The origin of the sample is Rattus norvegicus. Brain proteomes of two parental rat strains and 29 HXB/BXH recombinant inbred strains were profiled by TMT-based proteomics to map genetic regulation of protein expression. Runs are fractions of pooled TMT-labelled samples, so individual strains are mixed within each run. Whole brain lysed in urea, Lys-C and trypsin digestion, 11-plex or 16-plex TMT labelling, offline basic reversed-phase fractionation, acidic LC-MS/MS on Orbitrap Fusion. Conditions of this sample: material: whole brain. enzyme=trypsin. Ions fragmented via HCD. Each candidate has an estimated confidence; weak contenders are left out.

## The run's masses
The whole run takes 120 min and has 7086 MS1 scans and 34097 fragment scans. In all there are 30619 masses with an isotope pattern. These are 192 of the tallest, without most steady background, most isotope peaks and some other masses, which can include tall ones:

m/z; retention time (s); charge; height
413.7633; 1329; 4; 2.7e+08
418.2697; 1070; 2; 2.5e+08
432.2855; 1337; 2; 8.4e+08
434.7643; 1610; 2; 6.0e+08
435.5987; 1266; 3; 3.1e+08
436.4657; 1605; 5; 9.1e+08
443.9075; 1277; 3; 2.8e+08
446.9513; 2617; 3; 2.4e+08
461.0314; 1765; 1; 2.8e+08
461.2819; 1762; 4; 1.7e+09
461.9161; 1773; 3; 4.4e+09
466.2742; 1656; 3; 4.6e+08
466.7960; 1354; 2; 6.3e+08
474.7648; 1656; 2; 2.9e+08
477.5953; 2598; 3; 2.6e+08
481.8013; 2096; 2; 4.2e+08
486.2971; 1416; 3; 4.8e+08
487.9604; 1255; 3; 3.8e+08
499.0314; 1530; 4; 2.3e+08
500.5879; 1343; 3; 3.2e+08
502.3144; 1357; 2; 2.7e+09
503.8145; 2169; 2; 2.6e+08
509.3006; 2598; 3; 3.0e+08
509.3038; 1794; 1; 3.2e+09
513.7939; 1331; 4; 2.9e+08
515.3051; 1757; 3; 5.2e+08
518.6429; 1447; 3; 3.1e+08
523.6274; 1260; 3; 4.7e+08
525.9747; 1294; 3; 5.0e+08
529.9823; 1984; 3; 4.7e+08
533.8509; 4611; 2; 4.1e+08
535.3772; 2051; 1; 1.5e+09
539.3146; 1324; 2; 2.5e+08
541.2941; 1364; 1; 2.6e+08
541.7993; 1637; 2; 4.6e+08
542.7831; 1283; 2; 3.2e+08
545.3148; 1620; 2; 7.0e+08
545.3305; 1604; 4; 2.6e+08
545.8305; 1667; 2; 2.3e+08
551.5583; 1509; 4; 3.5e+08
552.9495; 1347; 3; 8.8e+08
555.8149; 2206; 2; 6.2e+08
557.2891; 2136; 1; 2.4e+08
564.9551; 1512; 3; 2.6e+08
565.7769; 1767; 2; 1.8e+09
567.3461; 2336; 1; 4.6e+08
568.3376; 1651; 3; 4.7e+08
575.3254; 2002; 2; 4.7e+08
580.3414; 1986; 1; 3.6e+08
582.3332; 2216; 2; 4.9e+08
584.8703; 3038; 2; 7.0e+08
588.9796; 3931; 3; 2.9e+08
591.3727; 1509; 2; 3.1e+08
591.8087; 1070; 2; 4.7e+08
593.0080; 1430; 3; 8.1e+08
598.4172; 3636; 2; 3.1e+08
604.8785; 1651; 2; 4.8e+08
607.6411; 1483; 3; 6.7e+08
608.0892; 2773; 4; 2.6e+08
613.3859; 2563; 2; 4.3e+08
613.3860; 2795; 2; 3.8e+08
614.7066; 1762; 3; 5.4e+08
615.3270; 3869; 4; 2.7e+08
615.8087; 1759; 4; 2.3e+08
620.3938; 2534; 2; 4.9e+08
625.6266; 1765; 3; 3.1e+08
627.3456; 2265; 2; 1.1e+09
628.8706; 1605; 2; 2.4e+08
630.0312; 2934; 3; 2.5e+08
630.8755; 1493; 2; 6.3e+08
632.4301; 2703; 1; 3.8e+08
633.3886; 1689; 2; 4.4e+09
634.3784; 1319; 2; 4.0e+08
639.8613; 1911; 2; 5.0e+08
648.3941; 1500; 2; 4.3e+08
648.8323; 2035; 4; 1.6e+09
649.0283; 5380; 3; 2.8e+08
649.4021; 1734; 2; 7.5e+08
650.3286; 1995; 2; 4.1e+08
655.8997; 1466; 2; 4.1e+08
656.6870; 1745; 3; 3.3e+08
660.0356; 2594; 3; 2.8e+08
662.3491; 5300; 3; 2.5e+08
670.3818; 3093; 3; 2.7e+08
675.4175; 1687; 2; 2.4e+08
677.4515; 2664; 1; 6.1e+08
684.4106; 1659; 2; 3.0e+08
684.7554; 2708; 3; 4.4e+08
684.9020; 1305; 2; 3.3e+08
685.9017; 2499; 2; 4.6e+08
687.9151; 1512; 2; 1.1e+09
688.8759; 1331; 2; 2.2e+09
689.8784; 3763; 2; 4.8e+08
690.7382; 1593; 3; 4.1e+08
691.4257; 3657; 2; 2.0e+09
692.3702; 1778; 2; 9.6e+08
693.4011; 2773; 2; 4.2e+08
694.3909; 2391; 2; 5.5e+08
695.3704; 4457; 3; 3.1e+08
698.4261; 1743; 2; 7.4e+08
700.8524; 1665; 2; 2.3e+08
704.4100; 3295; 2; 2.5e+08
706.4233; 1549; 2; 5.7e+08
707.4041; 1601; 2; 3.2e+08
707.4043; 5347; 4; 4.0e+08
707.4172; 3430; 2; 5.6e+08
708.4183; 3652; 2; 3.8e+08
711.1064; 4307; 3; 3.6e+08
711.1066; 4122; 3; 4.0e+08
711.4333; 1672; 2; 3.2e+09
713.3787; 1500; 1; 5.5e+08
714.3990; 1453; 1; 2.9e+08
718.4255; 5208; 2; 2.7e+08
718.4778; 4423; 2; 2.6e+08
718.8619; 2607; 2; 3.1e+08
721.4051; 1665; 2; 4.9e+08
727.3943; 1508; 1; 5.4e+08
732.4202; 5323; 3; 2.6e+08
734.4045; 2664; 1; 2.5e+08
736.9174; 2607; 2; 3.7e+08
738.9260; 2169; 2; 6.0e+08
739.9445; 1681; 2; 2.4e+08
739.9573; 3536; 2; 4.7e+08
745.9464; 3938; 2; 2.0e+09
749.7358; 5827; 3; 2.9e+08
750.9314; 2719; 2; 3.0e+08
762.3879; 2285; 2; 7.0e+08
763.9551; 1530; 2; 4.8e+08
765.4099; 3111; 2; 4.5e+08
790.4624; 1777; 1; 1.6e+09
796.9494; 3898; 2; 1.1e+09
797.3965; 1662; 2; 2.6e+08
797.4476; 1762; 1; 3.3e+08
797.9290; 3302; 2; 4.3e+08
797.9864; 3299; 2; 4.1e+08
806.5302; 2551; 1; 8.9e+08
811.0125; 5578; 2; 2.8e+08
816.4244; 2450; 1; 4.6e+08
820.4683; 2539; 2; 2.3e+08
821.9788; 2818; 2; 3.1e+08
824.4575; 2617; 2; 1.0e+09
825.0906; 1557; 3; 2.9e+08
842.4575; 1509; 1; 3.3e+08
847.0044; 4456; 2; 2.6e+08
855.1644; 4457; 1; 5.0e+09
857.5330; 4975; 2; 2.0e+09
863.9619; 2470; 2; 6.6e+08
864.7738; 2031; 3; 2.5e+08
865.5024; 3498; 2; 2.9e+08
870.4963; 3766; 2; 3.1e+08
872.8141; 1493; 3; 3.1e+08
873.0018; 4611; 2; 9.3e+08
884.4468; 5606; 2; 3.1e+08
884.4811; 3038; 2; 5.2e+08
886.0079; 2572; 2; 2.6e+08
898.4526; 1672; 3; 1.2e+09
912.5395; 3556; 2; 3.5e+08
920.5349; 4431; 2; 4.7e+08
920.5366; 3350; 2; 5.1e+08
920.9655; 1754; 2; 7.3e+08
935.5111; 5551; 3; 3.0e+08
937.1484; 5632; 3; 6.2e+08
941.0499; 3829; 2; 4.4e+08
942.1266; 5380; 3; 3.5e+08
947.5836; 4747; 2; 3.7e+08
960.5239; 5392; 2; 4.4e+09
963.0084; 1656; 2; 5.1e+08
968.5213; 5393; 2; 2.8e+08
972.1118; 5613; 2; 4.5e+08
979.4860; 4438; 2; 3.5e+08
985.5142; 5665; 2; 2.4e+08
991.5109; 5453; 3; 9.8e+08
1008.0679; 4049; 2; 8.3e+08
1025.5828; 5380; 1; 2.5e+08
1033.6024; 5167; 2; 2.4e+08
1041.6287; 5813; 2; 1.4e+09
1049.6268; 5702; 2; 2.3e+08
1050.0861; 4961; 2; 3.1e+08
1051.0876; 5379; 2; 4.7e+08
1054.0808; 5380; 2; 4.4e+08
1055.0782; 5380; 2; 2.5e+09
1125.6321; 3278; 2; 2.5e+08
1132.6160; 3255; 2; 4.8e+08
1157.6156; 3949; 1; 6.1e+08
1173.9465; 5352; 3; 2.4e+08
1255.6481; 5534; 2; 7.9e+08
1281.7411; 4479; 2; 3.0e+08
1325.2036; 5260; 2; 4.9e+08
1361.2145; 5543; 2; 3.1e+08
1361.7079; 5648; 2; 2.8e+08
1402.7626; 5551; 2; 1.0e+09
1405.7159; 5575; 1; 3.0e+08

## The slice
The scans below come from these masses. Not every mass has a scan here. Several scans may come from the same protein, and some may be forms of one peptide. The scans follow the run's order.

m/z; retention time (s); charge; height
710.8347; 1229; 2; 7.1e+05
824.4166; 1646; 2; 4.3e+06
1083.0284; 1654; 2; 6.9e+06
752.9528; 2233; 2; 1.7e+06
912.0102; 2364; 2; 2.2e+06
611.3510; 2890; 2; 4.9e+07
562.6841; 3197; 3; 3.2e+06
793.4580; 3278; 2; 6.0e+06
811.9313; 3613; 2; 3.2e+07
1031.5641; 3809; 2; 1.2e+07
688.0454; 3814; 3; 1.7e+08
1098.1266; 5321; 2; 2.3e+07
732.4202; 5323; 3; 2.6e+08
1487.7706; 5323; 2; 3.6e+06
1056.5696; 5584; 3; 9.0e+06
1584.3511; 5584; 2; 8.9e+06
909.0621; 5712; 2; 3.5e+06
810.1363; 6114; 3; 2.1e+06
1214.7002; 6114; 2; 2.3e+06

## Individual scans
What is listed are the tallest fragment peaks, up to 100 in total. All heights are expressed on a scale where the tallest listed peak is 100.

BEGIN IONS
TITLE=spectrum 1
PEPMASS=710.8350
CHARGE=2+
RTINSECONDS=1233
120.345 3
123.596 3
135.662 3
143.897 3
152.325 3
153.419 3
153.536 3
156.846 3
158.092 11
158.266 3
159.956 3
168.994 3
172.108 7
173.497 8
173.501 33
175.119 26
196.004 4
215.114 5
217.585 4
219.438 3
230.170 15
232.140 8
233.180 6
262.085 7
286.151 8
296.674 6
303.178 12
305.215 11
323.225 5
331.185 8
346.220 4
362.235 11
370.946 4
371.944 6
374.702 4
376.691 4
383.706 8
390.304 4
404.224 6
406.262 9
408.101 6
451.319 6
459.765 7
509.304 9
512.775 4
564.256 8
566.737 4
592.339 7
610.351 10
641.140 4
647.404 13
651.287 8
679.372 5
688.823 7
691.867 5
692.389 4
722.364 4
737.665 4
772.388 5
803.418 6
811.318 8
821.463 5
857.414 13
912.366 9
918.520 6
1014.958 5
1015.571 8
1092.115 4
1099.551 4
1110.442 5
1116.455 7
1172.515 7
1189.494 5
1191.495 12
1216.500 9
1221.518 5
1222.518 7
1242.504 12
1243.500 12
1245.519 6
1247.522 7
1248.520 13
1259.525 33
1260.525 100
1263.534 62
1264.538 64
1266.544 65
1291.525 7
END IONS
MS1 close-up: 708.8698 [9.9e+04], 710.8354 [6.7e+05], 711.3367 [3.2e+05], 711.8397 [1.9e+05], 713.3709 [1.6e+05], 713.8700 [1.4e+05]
Ions assigned: [(175.12, "y1"), (232.14, "y2"), (303.18, "y3"), (404.22, "y4"), (564.26, "y5"), (651.29, "y6"), (811.32, "y7"), (912.37, "y8"), (362.24, "b1"), (509.30, "b2"), (610.35, "b3"), (857.41, "b5"), (158.09, "y1-17"), (215.11, "y2-17"), (286.15, "y3-17"), (592.34, "b3-18"), (305.22, "tag ion")]
Call: [TMTpro]-GFTC[Carbamidomethyl]SC[Carbamidomethyl]TAGR
Probability: 0.99
Competing matches: n/a

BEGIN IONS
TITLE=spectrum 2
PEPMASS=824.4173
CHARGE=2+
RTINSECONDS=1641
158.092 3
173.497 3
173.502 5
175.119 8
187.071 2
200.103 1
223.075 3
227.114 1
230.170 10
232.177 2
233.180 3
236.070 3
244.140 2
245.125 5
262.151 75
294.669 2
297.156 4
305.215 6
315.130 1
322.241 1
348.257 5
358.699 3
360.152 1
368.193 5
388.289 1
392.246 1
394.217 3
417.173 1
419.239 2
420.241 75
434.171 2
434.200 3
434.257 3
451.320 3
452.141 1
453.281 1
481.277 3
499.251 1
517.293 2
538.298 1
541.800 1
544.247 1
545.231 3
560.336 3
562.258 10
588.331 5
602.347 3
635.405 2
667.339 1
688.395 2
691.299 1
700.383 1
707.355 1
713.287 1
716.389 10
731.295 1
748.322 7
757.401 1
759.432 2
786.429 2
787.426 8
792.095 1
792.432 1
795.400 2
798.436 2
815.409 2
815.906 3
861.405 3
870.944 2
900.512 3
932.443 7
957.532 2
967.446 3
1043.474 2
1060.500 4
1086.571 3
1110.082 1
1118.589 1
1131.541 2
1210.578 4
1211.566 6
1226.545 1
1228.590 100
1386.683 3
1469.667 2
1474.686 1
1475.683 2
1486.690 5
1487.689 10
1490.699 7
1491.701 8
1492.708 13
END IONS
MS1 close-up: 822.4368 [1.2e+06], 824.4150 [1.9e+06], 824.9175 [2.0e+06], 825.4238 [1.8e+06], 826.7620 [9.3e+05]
Ions assigned: [(175.12, "y1"), (262.15, "y2"), (434.20, "y4"), (562.26, "y5"), (691.30, "y6"), (748.32, "y7"), (861.41, "y8"), (932.44, "y9"), (1060.50, "y10"), (1131.54, "y11"), (1228.59, "y12"), (420.24, "b1"), (517.29, "b2"), (588.33, "b3"), (716.39, "b4"), (787.43, "b5"), (900.51, "b6"), (957.53, "b7"), (1086.57, "b8"), (1386.68, "b11"), (158.09, "y1-17"), (244.14, "y2-18"), (245.13, "y2-17"), (360.15, "y3-17"), (417.17, "y4-17"), (544.25, "y5-18"), (545.23, "y5-17"), (731.30, "y7-17"), (1043.47, "y10-17"), (1210.58, "y12-18"), (1211.57, "y12-17"), (392.25, "a1"), (560.34, "a3"), (688.40, "a4"), (759.43, "a5"), (815.41, "parent-18^2+"), (815.91, "parent-17^2+"), (187.07, "int(GE)"), (200.10, "int(AQ)"), (297.16, "int(PAQ)"), (315.13, "int(GEQ)"), (368.19, "int(PAQA)"), (481.28, "int(PAQAL)"), (538.30, "int(PAQALG)"), (305.22, "tag ion")]
Call: [TMTpro]-DPAQALGEQGDSR
Probability: 0.99
Competing matches: n/a

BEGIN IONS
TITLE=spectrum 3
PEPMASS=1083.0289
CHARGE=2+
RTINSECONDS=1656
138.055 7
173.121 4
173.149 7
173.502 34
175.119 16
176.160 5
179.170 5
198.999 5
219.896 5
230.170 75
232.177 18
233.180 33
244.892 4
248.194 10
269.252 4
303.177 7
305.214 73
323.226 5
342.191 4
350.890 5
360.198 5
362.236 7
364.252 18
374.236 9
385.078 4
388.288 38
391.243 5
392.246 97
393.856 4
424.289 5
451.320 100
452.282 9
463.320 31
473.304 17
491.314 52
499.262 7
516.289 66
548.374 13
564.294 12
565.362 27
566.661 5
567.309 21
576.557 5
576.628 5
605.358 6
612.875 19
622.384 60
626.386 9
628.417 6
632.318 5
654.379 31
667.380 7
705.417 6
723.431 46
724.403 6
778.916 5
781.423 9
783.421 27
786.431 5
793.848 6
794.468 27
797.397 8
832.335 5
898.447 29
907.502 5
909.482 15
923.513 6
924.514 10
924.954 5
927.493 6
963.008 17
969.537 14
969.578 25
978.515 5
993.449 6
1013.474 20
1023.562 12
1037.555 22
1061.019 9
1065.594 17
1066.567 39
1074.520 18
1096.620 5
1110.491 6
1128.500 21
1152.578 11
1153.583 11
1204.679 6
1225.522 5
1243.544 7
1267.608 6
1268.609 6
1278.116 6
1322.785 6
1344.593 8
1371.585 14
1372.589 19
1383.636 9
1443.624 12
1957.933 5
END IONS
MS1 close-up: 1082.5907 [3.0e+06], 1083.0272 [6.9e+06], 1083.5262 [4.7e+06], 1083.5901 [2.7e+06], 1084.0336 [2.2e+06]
Ions assigned: [(451.32, "y1"), (565.36, "y2"), (622.38, "y3"), (723.43, "y4"), (794.47, "y5"), (923.51, "y6"), (1037.56, "y7"), (1152.58, "y8"), (1267.61, "y9"), (392.25, "b1"), (491.31, "b2"), (654.38, "b3"), (783.42, "b4"), (898.45, "b5"), (1013.47, "b6"), (1128.50, "b7"), (1371.59, "b9"), (605.36, "y3-17"), (705.42, "y4-18"), (473.30, "b2-18"), (1110.49, "b7-18"), (1225.52, "b8-17"), (364.25, "a1"), (463.32, "a2"), (626.39, "a3"), (1074.52, "parent-17^2+"), (305.21, "tag ion"), (1153.58, "y8 13C"), (1268.61, "y9 13C"), (1372.59, "b9 13C")]
Call: [TMTpro]-SVYEDDDNEATGNK[TMTpro]
Probability: 0.99
Competing matches: n/a

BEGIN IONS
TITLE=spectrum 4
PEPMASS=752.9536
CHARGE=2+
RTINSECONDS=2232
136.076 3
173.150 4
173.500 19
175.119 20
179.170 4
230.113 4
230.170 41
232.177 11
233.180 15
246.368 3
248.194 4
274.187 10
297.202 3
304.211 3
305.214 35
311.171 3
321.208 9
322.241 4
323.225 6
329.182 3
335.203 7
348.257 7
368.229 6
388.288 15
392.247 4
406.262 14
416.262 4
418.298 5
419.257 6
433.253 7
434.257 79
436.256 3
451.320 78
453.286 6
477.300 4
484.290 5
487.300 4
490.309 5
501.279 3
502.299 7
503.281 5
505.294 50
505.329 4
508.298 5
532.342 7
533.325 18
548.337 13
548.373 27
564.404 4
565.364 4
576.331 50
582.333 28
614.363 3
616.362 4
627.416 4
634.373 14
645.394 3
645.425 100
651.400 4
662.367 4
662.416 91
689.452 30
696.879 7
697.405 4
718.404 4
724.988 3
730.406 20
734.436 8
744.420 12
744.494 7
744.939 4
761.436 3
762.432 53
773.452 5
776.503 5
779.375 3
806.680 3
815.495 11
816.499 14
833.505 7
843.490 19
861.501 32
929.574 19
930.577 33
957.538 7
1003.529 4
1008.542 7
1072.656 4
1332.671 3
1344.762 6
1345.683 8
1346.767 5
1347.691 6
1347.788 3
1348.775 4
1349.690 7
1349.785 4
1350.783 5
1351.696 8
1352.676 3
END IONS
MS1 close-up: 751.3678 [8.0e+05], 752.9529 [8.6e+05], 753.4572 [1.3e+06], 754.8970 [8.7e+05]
Ions assigned: [(451.32, "y1"), (565.36, "y2"), (662.42, "y3"), (929.57, "y6"), (434.26, "b1"), (505.29, "b2"), (576.33, "b3"), (730.41, "b5"), (843.49, "b6"), (645.39, "y3-17"), (815.50, "y5-17"), (406.26, "a1"), (477.30, "a2"), (548.34, "a3"), (305.21, "tag ion")]
Call: [TMTpro]-EAAPGIPNK[TMTpro]
Probability: 0.99
Competing matches: n/a

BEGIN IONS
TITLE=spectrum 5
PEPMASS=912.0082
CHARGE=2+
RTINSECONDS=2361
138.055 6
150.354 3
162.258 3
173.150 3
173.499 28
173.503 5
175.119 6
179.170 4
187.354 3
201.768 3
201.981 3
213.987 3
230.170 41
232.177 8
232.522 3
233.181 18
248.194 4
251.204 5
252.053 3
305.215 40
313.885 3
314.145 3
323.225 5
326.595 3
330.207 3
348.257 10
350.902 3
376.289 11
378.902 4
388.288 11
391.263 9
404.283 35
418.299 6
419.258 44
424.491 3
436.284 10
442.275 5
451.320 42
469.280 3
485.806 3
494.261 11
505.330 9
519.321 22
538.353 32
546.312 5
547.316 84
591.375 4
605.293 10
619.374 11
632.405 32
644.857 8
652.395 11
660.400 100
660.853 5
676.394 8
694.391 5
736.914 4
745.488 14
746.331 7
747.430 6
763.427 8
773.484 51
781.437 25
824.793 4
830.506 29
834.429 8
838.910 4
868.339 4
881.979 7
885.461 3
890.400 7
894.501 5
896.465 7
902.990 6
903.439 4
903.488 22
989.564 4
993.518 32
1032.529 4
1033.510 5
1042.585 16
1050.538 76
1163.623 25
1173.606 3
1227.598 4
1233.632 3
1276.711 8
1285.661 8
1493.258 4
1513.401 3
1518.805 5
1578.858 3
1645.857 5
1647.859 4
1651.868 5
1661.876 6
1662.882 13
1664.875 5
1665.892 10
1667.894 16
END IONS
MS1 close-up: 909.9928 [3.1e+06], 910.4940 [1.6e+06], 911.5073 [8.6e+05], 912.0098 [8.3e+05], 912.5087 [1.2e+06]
Ions assigned: [(451.32, "y1"), (538.35, "y2"), (652.40, "y3"), (781.44, "y4"), (896.47, "y5"), (993.52, "y6"), (1050.54, "y7"), (1163.62, "y8"), (1276.71, "y9"), (419.26, "b1"), (547.32, "b2"), (660.40, "b3"), (773.48, "b4"), (830.51, "b5"), (1042.59, "b7"), (1285.66, "b9"), (763.43, "y4-18"), (1032.53, "y7-18"), (1033.51, "y7-17"), (391.26, "a1"), (519.32, "a2"), (632.41, "a3"), (745.49, "a4"), (305.22, "tag ion")]
Call: [TMTpro]-NQLLGPDENSK[TMTpro]
Probability: 0.99
Competing matches: n/a

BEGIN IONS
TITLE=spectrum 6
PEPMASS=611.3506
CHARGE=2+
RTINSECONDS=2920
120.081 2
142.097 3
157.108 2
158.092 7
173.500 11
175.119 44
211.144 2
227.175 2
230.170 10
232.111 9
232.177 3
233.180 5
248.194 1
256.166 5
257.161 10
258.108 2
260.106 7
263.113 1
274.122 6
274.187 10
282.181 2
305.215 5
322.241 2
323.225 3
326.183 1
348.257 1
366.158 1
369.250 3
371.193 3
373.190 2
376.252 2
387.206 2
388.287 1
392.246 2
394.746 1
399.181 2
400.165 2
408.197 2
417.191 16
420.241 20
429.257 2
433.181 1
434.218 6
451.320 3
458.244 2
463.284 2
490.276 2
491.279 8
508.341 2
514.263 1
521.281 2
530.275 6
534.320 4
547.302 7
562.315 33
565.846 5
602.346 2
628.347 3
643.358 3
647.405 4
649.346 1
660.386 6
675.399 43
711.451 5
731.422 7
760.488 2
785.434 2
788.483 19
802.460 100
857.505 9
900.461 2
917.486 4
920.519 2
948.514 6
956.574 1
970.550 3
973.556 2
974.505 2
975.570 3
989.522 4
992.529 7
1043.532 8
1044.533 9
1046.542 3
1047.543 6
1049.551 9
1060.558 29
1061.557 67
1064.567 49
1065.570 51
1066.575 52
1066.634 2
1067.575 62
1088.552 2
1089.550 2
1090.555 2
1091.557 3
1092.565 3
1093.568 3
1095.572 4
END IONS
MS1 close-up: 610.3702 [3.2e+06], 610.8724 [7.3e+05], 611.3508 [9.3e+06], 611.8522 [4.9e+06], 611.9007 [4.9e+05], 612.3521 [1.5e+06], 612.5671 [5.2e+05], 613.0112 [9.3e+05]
Ions assigned: [(175.12, "y1"), (274.19, "y2"), (434.22, "y3"), (547.30, "y4"), (660.39, "y5"), (731.42, "y6"), (802.46, "y7"), (420.24, "b1"), (491.28, "b2"), (562.32, "b3"), (675.40, "b4"), (788.48, "b5"), (948.51, "b6"), (157.11, "y1-18"), (158.09, "y1-17"), (257.16, "y2-17"), (417.19, "y3-17"), (530.28, "y4-17"), (643.36, "y5-17"), (785.43, "y7-17"), (392.25, "a1"), (463.28, "a2"), (534.32, "a3"), (647.41, "a4"), (760.49, "a5"), (920.52, "a6"), (602.35, "parent-18^2+"), (256.17, "int(AAL)"), (369.25, "int(AALL)"), (373.19, "int(LC[Carbamidomethyl]V)"), (387.21, "int(LLC[Carbamidomethyl])"), (458.24, "int(ALLC[Carbamidomethyl])"), (305.22, "tag ion")]
Call: [TMTpro]-DAALLC[Carbamidomethyl]VR
Probability: 0.99
Competing matches: n/a

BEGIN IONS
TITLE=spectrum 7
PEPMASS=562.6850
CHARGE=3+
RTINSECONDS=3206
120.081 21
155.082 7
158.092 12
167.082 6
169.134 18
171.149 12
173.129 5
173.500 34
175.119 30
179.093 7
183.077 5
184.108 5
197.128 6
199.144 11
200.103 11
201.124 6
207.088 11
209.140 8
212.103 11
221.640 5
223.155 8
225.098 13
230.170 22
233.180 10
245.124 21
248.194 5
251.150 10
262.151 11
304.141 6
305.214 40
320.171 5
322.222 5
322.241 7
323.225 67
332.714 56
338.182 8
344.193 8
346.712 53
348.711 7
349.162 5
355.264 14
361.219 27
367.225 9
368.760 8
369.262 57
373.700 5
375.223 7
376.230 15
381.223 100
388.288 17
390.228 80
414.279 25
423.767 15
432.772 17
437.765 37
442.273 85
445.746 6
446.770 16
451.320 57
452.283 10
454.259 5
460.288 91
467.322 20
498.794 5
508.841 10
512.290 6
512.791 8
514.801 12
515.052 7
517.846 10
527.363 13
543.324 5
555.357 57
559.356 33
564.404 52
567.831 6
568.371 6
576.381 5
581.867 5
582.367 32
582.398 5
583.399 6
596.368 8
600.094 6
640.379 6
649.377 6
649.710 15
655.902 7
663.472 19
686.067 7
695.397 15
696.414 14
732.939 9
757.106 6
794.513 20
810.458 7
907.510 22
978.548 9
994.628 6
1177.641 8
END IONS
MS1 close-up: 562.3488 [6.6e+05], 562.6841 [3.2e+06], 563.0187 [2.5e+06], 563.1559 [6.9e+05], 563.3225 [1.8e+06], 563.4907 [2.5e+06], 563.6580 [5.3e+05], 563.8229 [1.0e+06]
Ions assigned: [(451.32, "y1"), (564.40, "y2"), (663.47, "y3"), (794.51, "y4"), (994.63, "y6"), (442.27, "b1"), (221.64, "b1^2+"), (555.36, "b2"), (346.71, "b3^2+"), (390.23, "b4^2+"), (446.77, "b5^2+"), (512.29, "b6^2+"), (381.22, "b4-18^2+"), (437.77, "b5-18^2+"), (414.28, "a1"), (527.36, "a2"), (320.17, "int(LHS-18)"), (338.18, "int(LHS)"), (305.21, "tag ion"), (512.79, "b6^2+ 13C")]
Call: [TMTpro]-HLHSIMVLK[TMTpro]
Probability: 0.99
Competing matches: n/a

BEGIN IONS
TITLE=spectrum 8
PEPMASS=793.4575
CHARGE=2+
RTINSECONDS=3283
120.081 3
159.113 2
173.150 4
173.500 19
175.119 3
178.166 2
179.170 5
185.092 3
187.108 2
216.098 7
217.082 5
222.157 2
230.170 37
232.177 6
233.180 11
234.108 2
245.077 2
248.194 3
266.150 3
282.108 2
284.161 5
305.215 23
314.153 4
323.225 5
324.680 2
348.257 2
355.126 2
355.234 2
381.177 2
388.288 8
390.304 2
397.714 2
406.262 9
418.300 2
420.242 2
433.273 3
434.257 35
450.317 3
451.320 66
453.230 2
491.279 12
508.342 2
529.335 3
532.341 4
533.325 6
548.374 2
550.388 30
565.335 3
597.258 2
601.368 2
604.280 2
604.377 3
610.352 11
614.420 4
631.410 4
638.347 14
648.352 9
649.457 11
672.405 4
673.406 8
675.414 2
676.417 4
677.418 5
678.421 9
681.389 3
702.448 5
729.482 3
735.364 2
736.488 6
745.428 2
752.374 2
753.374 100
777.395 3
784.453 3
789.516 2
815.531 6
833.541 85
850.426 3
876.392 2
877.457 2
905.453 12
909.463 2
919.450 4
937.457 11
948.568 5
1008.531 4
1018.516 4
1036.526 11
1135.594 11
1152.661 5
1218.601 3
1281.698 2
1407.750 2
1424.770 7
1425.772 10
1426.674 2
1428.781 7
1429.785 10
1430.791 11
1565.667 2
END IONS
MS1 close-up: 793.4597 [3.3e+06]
Ions assigned: [(451.32, "y1"), (550.39, "y2"), (649.46, "y3"), (736.49, "y4"), (833.54, "y5"), (948.57, "y6"), (1152.66, "y8"), (434.26, "b1"), (491.28, "b2"), (638.35, "b3"), (753.37, "b4"), (850.43, "b5"), (937.46, "b6"), (1036.53, "b7"), (1135.59, "b8"), (815.53, "y5-18"), (735.36, "b4-18"), (919.45, "b6-18"), (1018.52, "b7-18"), (406.26, "a1"), (610.35, "a3"), (909.46, "a6"), (1008.53, "a7"), (784.45, "parent-18^2+"), (159.11, "int(SV-28)"), (185.09, "int(PS)"), (187.11, "int(SV)"), (266.15, "int(PSV-18)"), (284.16, "int(PSV)"), (120.08, "imm F"), (305.22, "tag ion")]
Call: [TMTpro]-EGFDPSVVK[TMTpro]
Probability: 0.99
Competing matches: n/a

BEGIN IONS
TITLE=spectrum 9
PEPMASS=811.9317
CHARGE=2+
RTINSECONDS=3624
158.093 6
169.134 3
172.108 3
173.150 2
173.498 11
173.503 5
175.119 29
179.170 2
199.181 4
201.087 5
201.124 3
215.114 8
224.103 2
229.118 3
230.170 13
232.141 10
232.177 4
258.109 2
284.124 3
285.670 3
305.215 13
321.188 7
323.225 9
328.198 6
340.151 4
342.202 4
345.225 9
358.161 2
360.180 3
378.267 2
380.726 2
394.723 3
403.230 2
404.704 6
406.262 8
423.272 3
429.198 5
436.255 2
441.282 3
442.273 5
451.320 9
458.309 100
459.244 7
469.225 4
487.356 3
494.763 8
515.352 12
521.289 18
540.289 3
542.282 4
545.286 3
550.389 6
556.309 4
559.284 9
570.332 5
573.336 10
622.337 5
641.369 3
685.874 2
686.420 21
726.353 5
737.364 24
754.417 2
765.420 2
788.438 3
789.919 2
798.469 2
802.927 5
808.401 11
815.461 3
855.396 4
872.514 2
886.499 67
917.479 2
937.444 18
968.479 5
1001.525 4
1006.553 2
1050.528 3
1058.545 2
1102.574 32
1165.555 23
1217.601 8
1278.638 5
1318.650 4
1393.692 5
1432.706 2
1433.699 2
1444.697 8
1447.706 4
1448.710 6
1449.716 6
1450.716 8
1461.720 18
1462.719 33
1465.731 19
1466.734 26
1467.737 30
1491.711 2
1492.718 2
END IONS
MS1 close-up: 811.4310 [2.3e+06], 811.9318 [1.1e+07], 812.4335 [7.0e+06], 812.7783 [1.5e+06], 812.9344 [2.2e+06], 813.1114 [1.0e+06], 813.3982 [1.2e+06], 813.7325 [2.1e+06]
Ions assigned: [(175.12, "y1"), (232.14, "y2"), (345.23, "y3"), (458.31, "y4"), (573.34, "y5"), (686.42, "y6"), (815.46, "y7"), (886.50, "y8"), (1001.53, "y9"), (1102.57, "y10"), (1217.60, "y11"), (406.26, "b1"), (521.29, "b2"), (622.34, "b3"), (737.36, "b4"), (808.40, "b5"), (937.44, "b6"), (1050.53, "b7"), (1165.56, "b8"), (1278.64, "b9"), (158.09, "y1-17"), (215.11, "y2-17"), (328.20, "y3-17"), (441.28, "y4-17"), (556.31, "y5-17"), (378.27, "a1"), (802.93, "parent-18^2+"), (201.09, "int(AE)"), (201.12, "int(LD-28)"), (229.12, "int(LD)"), (340.15, "int(ELD-18)"), (342.20, "int(LDL)"), (358.16, "int(ELD)"), (429.20, "int(DAEL)"), (305.22, "tag ion")]
Call: [TMTpro]-TDTDAELDLIGR
Probability: 0.99
Competing matches: n/a

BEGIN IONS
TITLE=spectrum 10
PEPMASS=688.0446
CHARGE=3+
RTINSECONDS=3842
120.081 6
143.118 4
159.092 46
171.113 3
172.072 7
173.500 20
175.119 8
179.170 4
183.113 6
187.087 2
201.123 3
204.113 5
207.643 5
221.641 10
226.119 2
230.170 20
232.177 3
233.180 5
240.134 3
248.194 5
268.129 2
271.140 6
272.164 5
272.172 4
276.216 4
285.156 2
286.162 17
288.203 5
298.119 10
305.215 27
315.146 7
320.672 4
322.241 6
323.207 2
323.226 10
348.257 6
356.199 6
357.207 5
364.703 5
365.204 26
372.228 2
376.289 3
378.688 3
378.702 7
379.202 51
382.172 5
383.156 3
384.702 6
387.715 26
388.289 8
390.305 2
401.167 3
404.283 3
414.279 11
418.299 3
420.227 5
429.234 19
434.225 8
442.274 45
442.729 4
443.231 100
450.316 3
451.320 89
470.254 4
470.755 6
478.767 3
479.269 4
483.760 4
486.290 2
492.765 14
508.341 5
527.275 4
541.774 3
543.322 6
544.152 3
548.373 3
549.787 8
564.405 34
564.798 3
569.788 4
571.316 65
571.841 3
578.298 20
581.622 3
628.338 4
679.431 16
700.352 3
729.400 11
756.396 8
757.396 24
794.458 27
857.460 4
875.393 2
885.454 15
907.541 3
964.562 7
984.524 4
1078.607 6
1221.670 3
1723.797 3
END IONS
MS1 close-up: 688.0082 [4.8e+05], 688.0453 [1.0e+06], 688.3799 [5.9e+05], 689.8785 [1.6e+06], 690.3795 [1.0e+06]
Ions assigned: [(451.32, "y1"), (564.41, "y2"), (679.43, "y3"), (794.46, "y4"), (907.54, "y5"), (964.56, "y6"), (1078.61, "y7"), (442.27, "b1"), (221.64, "b1^2+"), (571.32, "b2"), (286.16, "b2^2+"), (757.40, "b3"), (379.20, "b3^2+"), (885.45, "b4"), (443.23, "b4^2+"), (984.52, "b5"), (492.77, "b5^2+"), (549.79, "b6^2+"), (578.30, "b7^2+"), (434.23, "b4-18^2+"), (483.76, "b5-18^2+"), (569.79, "b7-17^2+"), (414.28, "a1"), (543.32, "a2"), (729.40, "a3"), (857.46, "a4"), (143.12, "int(GL-28)"), (171.11, "int(GL)"), (172.07, "int(NG)"), (271.14, "int(VNG)"), (285.16, "int(NGL)"), (315.15, "int(WQ)"), (401.17, "int(GLDD)"), (159.09, "imm W"), (305.22, "tag ion")]
Call: [TMTpro]-HEWQVNGLDDIK[TMTpro]
Probability: 0.99
Competing matches: n/a

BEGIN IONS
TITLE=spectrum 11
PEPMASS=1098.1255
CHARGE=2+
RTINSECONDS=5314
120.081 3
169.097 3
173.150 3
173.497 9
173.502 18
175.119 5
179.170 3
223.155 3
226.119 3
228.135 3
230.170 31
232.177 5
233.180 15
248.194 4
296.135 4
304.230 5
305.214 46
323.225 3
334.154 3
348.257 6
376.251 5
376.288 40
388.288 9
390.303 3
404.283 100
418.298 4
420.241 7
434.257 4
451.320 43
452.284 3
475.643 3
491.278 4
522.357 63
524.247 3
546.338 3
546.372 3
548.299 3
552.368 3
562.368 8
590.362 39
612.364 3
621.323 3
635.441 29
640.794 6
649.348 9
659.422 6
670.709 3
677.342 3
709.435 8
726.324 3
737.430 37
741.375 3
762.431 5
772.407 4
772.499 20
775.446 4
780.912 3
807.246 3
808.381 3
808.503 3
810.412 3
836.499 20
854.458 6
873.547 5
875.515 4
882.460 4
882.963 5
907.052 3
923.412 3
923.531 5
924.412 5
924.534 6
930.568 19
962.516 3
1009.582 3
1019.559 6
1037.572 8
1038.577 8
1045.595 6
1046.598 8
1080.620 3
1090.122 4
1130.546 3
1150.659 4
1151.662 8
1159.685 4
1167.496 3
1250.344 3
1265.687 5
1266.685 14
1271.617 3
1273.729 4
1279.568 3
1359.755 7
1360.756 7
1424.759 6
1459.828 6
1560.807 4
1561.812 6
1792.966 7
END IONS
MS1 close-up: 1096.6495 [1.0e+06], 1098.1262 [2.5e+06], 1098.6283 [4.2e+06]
Ions assigned: [(451.32, "y1"), (522.36, "y2"), (635.44, "y3"), (772.50, "y4"), (873.55, "y5"), (930.57, "y6"), (1045.60, "y7"), (1359.76, "y10"), (404.28, "b1"), (590.36, "b2"), (737.43, "b3"), (836.50, "b4"), (923.53, "b5"), (1037.57, "b6"), (1150.66, "b7"), (1265.69, "b8"), (1560.81, "b11"), (780.91, "b11^2+"), (1019.56, "b6-18"), (376.29, "a1"), (562.37, "a2"), (709.44, "a3"), (808.50, "a4"), (1009.58, "a6"), (228.14, "int(NI)"), (296.14, "int(GTH)"), (334.15, "int(WF)"), (120.08, "imm F"), (305.21, "tag ion"), (924.53, "b5 13C"), (1038.58, "b6 13C"), (1360.76, "y10 13C"), (1561.81, "b11 13C")]
Call: [TMTpro]-VWFVSNIDGTHIAK[TMTpro]
Probability: 0.99
Competing matches: n/a

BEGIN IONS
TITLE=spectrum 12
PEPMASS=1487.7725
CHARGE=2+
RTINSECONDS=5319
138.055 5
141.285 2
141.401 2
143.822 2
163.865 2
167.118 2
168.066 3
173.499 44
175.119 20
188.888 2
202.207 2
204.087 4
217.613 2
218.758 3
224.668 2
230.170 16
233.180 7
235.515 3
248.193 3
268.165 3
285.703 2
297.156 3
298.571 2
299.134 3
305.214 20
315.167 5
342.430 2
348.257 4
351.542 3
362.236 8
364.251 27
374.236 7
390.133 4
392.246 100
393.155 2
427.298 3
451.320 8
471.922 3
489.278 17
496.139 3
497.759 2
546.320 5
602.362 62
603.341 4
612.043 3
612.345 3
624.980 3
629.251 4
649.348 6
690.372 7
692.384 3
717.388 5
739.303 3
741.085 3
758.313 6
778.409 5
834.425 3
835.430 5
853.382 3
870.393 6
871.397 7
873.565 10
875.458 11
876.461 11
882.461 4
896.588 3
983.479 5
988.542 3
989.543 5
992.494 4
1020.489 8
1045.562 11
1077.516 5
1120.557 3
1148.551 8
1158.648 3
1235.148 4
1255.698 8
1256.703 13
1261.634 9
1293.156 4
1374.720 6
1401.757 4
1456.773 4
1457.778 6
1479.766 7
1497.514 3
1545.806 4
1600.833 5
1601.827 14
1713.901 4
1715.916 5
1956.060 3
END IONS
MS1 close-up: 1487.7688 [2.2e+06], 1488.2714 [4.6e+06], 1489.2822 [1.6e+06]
Ions assigned: [(175.12, "y1"), (489.28, "y5"), (602.36, "y6"), (717.39, "y7"), (875.46, "y9"), (988.54, "y10"), (1045.56, "y11"), (1158.65, "y12"), (1255.70, "y13"), (1456.77, "y16"), (1600.83, "y18"), (1713.90, "y19"), (392.25, "b1"), (546.32, "b3"), (603.34, "b4"), (690.37, "b5"), (834.43, "b7"), (1020.49, "b9"), (1077.52, "b10"), (1148.55, "b11"), (1261.63, "b12"), (1374.72, "b13"), (364.25, "a1"), (992.49, "a9"), (1120.56, "a11"), (268.17, "int(PLG)"), (299.13, "int(PGGS)"), (315.17, "int(IGSG)"), (305.21, "tag ion"), (876.46, "y9 13C"), (1457.78, "y16 13C")]
Call: [TMTpro]-SPGGSSGGEGALIGSGGSPLGLGTDIGGSIR
Probability: 0.99
Competing matches: n/a

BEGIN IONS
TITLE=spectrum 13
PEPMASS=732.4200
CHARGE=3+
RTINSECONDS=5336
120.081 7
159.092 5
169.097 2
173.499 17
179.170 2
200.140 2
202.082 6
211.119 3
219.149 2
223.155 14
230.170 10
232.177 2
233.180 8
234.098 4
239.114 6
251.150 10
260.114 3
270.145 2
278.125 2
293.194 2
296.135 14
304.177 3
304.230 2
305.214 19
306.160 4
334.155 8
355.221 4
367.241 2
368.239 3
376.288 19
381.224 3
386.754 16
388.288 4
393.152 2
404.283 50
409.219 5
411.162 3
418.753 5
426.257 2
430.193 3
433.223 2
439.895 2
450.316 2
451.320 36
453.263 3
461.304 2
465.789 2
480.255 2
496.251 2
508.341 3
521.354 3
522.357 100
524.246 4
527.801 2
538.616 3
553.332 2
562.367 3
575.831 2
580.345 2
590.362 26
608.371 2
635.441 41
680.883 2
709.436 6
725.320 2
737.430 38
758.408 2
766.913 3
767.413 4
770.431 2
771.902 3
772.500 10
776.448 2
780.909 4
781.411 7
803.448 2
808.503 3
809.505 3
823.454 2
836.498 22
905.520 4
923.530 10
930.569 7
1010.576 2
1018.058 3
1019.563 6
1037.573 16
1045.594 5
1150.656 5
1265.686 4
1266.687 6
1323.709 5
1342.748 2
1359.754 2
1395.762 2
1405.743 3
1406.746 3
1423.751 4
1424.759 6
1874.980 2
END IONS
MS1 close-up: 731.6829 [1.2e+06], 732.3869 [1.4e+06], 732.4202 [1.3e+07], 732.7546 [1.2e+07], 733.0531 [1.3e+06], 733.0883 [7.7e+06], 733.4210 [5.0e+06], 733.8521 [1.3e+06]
Same neutral mass as scan 11, at another charge and at about the same time. Shared peaks include that scan's b11^2+, y1, y2, y3, y4, y6, y7 and y10.
Ions assigned: [(451.32, "y1"), (522.36, "y2"), (635.44, "y3"), (772.50, "y4"), (386.75, "y4^2+"), (930.57, "y6"), (465.79, "y6^2+"), (1045.59, "y7"), (1359.75, "y10"), (803.45, "y12^2+"), (404.28, "b1"), (590.36, "b2"), (737.43, "b3"), (836.50, "b4"), (923.53, "b5"), (1037.57, "b6"), (1150.66, "b7"), (1265.69, "b8"), (1423.75, "b10"), (780.91, "b11^2+"), (905.52, "b5-18"), (1019.56, "b6-18"), (1405.74, "b10-18"), (771.90, "b11-18^2+"), (376.29, "a1"), (562.37, "a2"), (709.44, "a3"), (808.50, "a4"), (1395.76, "a10"), (202.08, "int(SN)"), (211.12, "int(TH-28)"), (223.16, "int(HI-28)"), (239.11, "int(TH)"), (251.15, "int(HI)"), (278.13, "int(GTH-18)"), (296.14, "int(GTH)"), (306.16, "int(WF-28)"), (334.16, "int(WF)"), (409.22, "int(GTHI)"), (411.16, "int(DGTH)"), (430.19, "int(SNID)"), (433.22, "int(WFV)"), (120.08, "imm F"), (159.09, "imm W"), (305.21, "tag ion"), (781.41, "b11^2+ 13C"), (1266.69, "b8 13C"), (1406.75, "b10-18 13C"), (1424.76, "b10 13C")]
Call: [TMTpro]-VWFVSNIDGTHIAK[TMTpro]
Probability: 0.99
Competing matches: n/a

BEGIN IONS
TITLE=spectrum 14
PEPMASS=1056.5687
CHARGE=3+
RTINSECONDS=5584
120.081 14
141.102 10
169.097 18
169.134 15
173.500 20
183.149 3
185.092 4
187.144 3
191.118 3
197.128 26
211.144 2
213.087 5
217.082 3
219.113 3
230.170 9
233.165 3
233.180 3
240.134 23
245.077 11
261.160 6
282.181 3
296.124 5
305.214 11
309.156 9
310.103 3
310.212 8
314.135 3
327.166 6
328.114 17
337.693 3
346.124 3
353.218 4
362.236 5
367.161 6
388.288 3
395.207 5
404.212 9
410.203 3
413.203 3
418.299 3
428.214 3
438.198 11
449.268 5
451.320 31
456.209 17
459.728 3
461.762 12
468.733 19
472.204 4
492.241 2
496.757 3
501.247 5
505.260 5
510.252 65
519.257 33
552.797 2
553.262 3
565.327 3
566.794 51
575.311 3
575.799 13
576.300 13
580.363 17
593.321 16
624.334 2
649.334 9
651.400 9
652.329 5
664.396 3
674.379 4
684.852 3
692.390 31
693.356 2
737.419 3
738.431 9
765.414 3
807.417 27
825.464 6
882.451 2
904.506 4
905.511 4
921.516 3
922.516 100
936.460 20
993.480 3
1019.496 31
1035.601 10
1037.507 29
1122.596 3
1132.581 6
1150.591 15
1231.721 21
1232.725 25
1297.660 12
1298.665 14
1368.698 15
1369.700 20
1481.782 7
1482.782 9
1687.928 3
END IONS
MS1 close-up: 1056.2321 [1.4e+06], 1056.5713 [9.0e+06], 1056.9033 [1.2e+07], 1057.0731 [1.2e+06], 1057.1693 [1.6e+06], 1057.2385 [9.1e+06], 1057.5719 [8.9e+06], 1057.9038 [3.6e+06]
Ions assigned: [(451.32, "y1"), (580.36, "y2"), (651.40, "y3"), (738.43, "y4"), (825.46, "y5"), (922.52, "y6"), (461.76, "y6^2+"), (1035.60, "y7"), (1231.72, "y9"), (362.24, "b1"), (449.27, "b2"), (593.32, "b4"), (692.39, "b5"), (807.42, "b6"), (936.46, "b7"), (1037.51, "b8"), (1150.59, "b9"), (1297.66, "b10"), (1368.70, "b11"), (1481.78, "b12"), (904.51, "y6-18"), (575.31, "b4-18"), (674.38, "b5-18"), (1019.50, "b8-18"), (1132.58, "b9-18"), (565.33, "a4"), (664.40, "a5"), (1122.60, "a9"), (141.10, "int(PA-28)"), (169.10, "int(PA)"), (169.13, "int(PV-28)"), (183.15, "int(LP-28)"), (185.09, "int(PS)"), (191.12, "int(FA-28)"), (197.13, "int(PV)"), (211.14, "int(LP)"), (217.08, "int(SE)"), (219.11, "int(FA)"), (233.17, "int(LF-28)"), (240.13, "int(PAA)"), (245.08, "int(DE)"), (261.16, "int(LF)"), (282.18, "int(ALP)"), (296.12, "int(SEP-18)"), (310.21, "int(PVI)"), (314.14, "int(SEP)"), (327.17, "int(PAAS)"), (328.11, "int(DET-18)"), (346.12, "int(DET)"), (353.22, "int(ALPA)"), (413.20, "int(SEPV)"), (456.21, "int(PAASE)"), (472.20, "int(PSSAE)"), (553.26, "int(PAASEP)"), (120.08, "imm F"), (305.21, "tag ion"), (905.51, "y6-18 13C"), (1232.73, "y9 13C"), (1298.67, "b10 13C"), (1369.70, "b11 13C"), (1482.78, "b12 13C")]
Call: [TMTpro]-GSGSVDETLFALPAASEPVIPSSAEK[TMTpro]
Probability: 0.99
Competing matches: n/a

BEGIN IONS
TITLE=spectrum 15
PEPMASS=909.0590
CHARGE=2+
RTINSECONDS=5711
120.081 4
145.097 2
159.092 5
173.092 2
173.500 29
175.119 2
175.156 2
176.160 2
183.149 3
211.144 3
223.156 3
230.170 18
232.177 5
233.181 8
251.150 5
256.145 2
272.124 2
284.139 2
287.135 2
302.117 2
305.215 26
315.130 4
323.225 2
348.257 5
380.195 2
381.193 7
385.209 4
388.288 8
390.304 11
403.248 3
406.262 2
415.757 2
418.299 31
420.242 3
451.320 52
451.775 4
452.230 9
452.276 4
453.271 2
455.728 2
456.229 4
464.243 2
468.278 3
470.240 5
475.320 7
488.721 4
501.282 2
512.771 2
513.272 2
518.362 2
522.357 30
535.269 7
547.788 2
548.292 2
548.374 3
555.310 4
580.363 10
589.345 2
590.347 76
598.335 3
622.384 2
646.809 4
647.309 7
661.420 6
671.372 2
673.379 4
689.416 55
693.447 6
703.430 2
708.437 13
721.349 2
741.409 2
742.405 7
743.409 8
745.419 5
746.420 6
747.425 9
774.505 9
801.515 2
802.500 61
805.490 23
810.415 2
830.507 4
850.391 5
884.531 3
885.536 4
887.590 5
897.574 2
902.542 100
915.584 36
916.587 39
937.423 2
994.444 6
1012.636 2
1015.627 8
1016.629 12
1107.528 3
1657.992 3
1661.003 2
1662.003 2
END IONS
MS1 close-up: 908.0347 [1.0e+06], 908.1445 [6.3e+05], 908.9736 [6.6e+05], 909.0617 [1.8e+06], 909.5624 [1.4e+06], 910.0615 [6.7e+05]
Ions assigned: [(451.32, "y1"), (522.36, "y2"), (708.44, "y3"), (805.49, "y4"), (902.54, "y5"), (451.78, "y5^2+"), (1015.63, "y6"), (418.30, "b1"), (475.32, "b2"), (590.35, "b3"), (689.42, "b4"), (802.50, "b5"), (915.58, "b6"), (1012.64, "b7"), (897.57, "b6-18"), (390.30, "a1"), (661.42, "a4"), (774.51, "a5"), (887.59, "a6"), (183.15, "int(LP-28)"), (211.14, "int(LP)"), (256.15, "int(PW-28)"), (272.12, "int(GDV)"), (284.14, "int(PW)"), (381.19, "int(PPW)"), (385.21, "int(GDVI)"), (452.23, "int(PPWA)"), (159.09, "imm W"), (305.22, "tag ion"), (452.28, "y5^2+ 13C"), (916.59, "b6 13C")]
Call: [TMTpro]-LGDVILPPWAK[TMTpro]
Probability: 0.99
Competing matches: n/a

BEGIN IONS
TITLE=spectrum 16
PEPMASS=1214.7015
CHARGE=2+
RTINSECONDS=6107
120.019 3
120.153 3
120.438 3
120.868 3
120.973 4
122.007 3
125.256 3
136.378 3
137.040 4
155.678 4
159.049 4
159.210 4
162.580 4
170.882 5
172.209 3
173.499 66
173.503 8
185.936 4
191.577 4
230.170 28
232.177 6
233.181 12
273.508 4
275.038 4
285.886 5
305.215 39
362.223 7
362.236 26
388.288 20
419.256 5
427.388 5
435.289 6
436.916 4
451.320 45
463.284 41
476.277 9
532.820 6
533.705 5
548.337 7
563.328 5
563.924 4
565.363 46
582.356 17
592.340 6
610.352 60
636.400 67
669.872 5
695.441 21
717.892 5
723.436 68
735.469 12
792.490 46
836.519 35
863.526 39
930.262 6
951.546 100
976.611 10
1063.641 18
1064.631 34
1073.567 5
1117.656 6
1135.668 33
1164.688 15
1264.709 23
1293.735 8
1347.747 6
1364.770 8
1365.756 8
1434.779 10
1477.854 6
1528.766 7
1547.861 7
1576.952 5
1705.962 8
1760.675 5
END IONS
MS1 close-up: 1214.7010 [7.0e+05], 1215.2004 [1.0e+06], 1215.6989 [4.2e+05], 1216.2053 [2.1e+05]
Ions assigned: [(451.32, "y1"), (565.36, "y2"), (636.40, "y3"), (735.47, "y4"), (792.49, "y5"), (863.53, "y6"), (976.61, "y7"), (1063.64, "y8"), (1164.69, "y9"), (1293.74, "y10"), (1364.77, "y11"), (1477.85, "y12"), (1705.96, "y14"), (362.24, "b1"), (463.28, "b2"), (610.35, "b3"), (723.44, "b4"), (836.52, "b5"), (951.55, "b6"), (1064.63, "b7"), (1135.67, "b8"), (1264.71, "b9"), (1365.76, "b10"), (548.34, "y2-17"), (592.34, "b3-18"), (1117.66, "b8-18"), (1347.75, "b10-18"), (1434.78, "b11-18"), (1547.86, "b12-18"), (435.29, "a2"), (582.36, "a3"), (695.44, "a4"), (305.22, "tag ion")]
Call: [TMTpro]-GTFLLDLAETSLAGVANK[TMTpro]
Probability: 0.99
Competing matches: n/a

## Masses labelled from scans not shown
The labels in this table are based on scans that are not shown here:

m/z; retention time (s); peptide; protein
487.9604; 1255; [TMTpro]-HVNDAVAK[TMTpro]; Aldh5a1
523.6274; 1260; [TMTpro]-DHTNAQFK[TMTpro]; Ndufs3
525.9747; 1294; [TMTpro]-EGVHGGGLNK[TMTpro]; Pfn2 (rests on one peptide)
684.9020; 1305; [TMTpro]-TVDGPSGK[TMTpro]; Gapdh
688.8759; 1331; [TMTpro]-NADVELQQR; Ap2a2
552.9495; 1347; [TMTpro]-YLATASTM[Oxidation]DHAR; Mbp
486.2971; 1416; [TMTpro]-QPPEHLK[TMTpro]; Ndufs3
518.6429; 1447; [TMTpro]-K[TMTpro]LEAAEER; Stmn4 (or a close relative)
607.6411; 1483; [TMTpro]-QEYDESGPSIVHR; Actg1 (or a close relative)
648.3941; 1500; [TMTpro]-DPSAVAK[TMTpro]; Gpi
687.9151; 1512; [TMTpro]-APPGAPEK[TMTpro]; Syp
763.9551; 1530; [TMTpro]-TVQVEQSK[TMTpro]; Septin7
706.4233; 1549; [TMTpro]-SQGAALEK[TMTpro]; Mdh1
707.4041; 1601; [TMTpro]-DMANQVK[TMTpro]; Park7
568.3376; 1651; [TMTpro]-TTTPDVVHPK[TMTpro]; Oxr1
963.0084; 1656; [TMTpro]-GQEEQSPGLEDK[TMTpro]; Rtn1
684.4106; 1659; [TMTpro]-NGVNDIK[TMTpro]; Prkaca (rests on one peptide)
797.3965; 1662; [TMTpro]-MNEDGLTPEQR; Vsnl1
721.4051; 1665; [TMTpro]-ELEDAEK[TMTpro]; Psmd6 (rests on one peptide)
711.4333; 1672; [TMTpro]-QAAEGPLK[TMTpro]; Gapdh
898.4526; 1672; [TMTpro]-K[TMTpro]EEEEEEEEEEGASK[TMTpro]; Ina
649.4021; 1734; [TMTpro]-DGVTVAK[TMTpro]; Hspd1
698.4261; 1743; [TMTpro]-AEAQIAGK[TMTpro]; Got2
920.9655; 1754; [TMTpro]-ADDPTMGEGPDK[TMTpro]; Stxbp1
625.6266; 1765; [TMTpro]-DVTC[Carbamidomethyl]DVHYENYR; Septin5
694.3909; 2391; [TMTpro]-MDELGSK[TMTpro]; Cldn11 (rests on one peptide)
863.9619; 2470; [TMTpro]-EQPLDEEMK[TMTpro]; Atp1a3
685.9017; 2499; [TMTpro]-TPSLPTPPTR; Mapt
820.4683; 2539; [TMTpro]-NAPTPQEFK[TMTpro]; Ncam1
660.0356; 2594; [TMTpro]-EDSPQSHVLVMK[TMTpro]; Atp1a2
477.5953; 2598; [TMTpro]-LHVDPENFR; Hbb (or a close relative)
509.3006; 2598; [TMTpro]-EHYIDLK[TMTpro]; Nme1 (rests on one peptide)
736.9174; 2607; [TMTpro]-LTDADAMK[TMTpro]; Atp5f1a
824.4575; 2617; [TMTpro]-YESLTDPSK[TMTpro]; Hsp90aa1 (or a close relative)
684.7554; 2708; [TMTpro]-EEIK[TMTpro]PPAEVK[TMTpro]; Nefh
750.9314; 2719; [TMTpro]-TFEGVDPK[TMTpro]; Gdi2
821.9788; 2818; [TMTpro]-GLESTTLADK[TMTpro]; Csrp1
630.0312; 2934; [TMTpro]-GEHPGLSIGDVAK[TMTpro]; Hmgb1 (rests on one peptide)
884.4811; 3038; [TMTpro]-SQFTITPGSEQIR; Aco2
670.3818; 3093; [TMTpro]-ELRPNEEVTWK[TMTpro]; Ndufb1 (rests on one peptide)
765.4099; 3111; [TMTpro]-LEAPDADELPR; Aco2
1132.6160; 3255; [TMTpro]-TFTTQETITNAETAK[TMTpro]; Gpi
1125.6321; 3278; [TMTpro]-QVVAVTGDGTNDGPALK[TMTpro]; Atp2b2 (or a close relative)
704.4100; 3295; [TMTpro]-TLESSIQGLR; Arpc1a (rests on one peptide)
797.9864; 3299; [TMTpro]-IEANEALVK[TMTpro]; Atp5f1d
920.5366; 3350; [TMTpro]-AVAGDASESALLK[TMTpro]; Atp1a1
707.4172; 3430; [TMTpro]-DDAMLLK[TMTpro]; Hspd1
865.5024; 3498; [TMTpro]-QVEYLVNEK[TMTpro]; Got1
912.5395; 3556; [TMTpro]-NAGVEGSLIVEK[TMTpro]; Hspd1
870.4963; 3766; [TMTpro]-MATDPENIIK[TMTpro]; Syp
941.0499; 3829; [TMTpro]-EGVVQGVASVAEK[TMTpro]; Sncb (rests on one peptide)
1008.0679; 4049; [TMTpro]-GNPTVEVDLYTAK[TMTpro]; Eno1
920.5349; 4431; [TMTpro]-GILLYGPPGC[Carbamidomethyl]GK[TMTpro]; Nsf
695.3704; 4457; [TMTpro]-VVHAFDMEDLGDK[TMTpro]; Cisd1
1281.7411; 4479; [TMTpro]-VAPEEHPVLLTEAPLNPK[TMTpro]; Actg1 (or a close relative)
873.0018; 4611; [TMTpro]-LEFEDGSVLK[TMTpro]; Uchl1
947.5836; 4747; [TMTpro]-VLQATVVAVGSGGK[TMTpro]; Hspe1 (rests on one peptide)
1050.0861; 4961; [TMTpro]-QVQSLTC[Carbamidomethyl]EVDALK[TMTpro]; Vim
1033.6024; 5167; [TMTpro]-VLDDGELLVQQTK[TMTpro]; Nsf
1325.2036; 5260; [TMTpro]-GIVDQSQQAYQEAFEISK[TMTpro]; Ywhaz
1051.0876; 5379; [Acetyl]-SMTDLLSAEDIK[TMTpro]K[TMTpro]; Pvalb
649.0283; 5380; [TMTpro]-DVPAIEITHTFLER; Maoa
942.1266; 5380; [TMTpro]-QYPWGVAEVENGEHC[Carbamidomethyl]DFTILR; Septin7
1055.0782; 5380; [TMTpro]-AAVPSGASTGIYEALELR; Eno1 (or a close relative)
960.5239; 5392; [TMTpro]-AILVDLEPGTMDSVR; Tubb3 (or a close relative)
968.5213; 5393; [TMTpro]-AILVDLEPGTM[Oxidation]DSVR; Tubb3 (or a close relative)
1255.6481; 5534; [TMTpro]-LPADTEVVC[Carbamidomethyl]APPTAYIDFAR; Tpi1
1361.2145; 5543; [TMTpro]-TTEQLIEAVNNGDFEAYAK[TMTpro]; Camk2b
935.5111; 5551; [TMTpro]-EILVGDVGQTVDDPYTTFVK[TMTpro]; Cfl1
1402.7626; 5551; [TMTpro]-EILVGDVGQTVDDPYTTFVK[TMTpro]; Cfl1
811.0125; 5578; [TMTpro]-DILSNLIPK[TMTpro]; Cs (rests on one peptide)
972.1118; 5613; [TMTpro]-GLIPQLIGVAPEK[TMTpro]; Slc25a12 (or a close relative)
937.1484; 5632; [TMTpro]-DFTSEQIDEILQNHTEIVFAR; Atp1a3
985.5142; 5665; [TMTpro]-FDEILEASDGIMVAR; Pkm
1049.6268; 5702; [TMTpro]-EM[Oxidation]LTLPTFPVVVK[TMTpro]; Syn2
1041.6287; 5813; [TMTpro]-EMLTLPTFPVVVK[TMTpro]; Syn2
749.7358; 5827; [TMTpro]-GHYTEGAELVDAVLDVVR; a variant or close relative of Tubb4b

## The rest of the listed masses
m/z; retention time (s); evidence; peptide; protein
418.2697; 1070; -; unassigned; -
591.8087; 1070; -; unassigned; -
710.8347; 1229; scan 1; [TMTpro]-GFTC[Carbamidomethyl]SC[Carbamidomethyl]TAGR; Agrn
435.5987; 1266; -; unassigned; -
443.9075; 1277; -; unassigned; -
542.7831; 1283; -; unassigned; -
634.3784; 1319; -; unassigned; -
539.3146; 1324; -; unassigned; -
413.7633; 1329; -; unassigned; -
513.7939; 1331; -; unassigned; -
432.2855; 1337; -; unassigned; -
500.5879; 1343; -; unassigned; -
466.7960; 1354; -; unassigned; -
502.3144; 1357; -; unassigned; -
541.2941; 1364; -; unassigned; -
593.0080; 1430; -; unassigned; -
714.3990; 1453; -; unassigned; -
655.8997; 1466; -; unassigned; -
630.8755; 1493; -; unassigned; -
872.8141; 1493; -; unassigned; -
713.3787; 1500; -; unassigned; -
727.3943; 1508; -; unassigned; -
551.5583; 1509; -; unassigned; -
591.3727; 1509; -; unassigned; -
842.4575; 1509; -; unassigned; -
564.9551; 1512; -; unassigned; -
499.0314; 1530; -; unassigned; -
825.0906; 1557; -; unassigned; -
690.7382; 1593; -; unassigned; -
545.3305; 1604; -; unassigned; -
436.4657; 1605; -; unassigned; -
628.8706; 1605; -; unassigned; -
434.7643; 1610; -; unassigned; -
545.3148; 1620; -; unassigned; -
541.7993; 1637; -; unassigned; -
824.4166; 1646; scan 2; [TMTpro]-DPAQALGEQGDSR; Wdfy3
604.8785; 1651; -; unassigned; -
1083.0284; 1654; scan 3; [TMTpro]-SVYEDDDNEATGNK[TMTpro]; Adgrl3
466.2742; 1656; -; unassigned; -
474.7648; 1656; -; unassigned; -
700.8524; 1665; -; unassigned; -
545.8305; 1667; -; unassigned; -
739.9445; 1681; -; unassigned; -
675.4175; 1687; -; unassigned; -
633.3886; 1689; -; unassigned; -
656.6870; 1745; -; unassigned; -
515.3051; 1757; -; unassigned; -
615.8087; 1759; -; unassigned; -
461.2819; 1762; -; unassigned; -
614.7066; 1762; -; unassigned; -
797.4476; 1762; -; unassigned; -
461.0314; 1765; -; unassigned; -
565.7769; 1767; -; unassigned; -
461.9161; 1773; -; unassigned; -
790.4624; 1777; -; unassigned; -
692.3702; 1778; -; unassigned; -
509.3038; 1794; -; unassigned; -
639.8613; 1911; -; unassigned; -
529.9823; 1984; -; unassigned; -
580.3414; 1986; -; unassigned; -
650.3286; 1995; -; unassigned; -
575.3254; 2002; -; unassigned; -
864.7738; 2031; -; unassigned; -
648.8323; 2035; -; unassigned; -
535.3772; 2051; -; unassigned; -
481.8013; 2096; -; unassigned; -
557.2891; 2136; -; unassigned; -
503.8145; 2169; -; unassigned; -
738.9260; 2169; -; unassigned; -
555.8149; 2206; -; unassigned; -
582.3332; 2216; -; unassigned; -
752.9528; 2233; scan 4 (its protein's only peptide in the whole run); [TMTpro]-EAAPGIPNK[TMTpro]; Arid2 (rests on one peptide)
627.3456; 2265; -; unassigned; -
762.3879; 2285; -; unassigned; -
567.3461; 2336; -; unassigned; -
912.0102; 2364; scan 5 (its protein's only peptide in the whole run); [TMTpro]-NQLLGPDENSK[TMTpro]; Ptpn6 (rests on one peptide)
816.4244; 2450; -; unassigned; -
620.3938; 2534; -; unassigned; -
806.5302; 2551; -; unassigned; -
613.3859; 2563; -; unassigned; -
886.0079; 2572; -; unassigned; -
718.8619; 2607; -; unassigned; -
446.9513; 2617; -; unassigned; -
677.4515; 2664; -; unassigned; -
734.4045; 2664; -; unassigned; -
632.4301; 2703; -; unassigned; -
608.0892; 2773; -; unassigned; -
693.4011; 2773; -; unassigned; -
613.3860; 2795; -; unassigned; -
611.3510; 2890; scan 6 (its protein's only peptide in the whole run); [TMTpro]-DAALLC[Carbamidomethyl]VR; Atad1 (rests on one peptide)
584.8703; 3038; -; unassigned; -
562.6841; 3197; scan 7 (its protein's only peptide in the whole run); [TMTpro]-HLHSIMVLK[TMTpro]; Ipo5 (rests on one peptide)
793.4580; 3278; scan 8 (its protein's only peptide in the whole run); [TMTpro]-EGFDPSVVK[TMTpro]; Slc27a4 (rests on one peptide)
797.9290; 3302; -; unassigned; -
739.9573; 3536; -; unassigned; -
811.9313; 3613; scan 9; [TMTpro]-TDTDAELDLIGR; a variant or close relative of Mthfd1
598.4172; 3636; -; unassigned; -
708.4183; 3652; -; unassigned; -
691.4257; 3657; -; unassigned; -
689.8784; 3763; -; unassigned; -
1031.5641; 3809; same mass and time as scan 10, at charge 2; [TMTpro]-HEWQVNGLDDIK[TMTpro]; Cfl2
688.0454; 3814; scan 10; [TMTpro]-HEWQVNGLDDIK[TMTpro]; Cfl2
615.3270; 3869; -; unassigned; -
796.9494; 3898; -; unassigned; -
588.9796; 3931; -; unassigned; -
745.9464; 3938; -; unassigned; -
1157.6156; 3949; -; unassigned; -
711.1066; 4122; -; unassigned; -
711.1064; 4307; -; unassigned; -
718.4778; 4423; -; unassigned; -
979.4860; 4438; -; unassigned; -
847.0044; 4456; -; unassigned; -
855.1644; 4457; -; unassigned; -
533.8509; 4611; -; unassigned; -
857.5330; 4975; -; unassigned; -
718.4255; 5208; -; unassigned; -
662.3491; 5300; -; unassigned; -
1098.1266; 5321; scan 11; [TMTpro]-VWFVSNIDGTHIAK[TMTpro]; Gpi
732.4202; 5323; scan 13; [TMTpro]-VWFVSNIDGTHIAK[TMTpro]; Gpi
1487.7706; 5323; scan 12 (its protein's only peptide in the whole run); [TMTpro]-SPGGSSGGEGALIGSGGSPLGLGTDIGGSIR; Faah (rests on one peptide)
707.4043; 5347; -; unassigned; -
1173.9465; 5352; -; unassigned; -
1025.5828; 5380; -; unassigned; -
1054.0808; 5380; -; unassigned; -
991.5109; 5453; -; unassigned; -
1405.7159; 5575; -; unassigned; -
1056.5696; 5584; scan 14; [TMTpro]-GSGSVDETLFALPAASEPVIPSSAEK[TMTpro]; Rtn4
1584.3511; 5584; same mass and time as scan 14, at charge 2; [TMTpro]-GSGSVDETLFALPAASEPVIPSSAEK[TMTpro]; Rtn4
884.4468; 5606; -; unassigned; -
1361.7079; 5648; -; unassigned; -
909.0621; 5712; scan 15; [TMTpro]-LGDVILPPWAK[TMTpro]; Wdfy3
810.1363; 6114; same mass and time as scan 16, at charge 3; [TMTpro]-GTFLLDLAETSLAGVANK[TMTpro]; Slc4a1
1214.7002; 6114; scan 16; [TMTpro]-GTFLLDLAETSLAGVANK[TMTpro]; Slc4a1

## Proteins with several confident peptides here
- Scans 2 and 15: 2 peptides of WD repeat and FYVE domain-containing protein 3 (Wdfy3, A0A8I6A7K7). These scans cover residues 522-534 and 2875-2885 of its 3525 residues.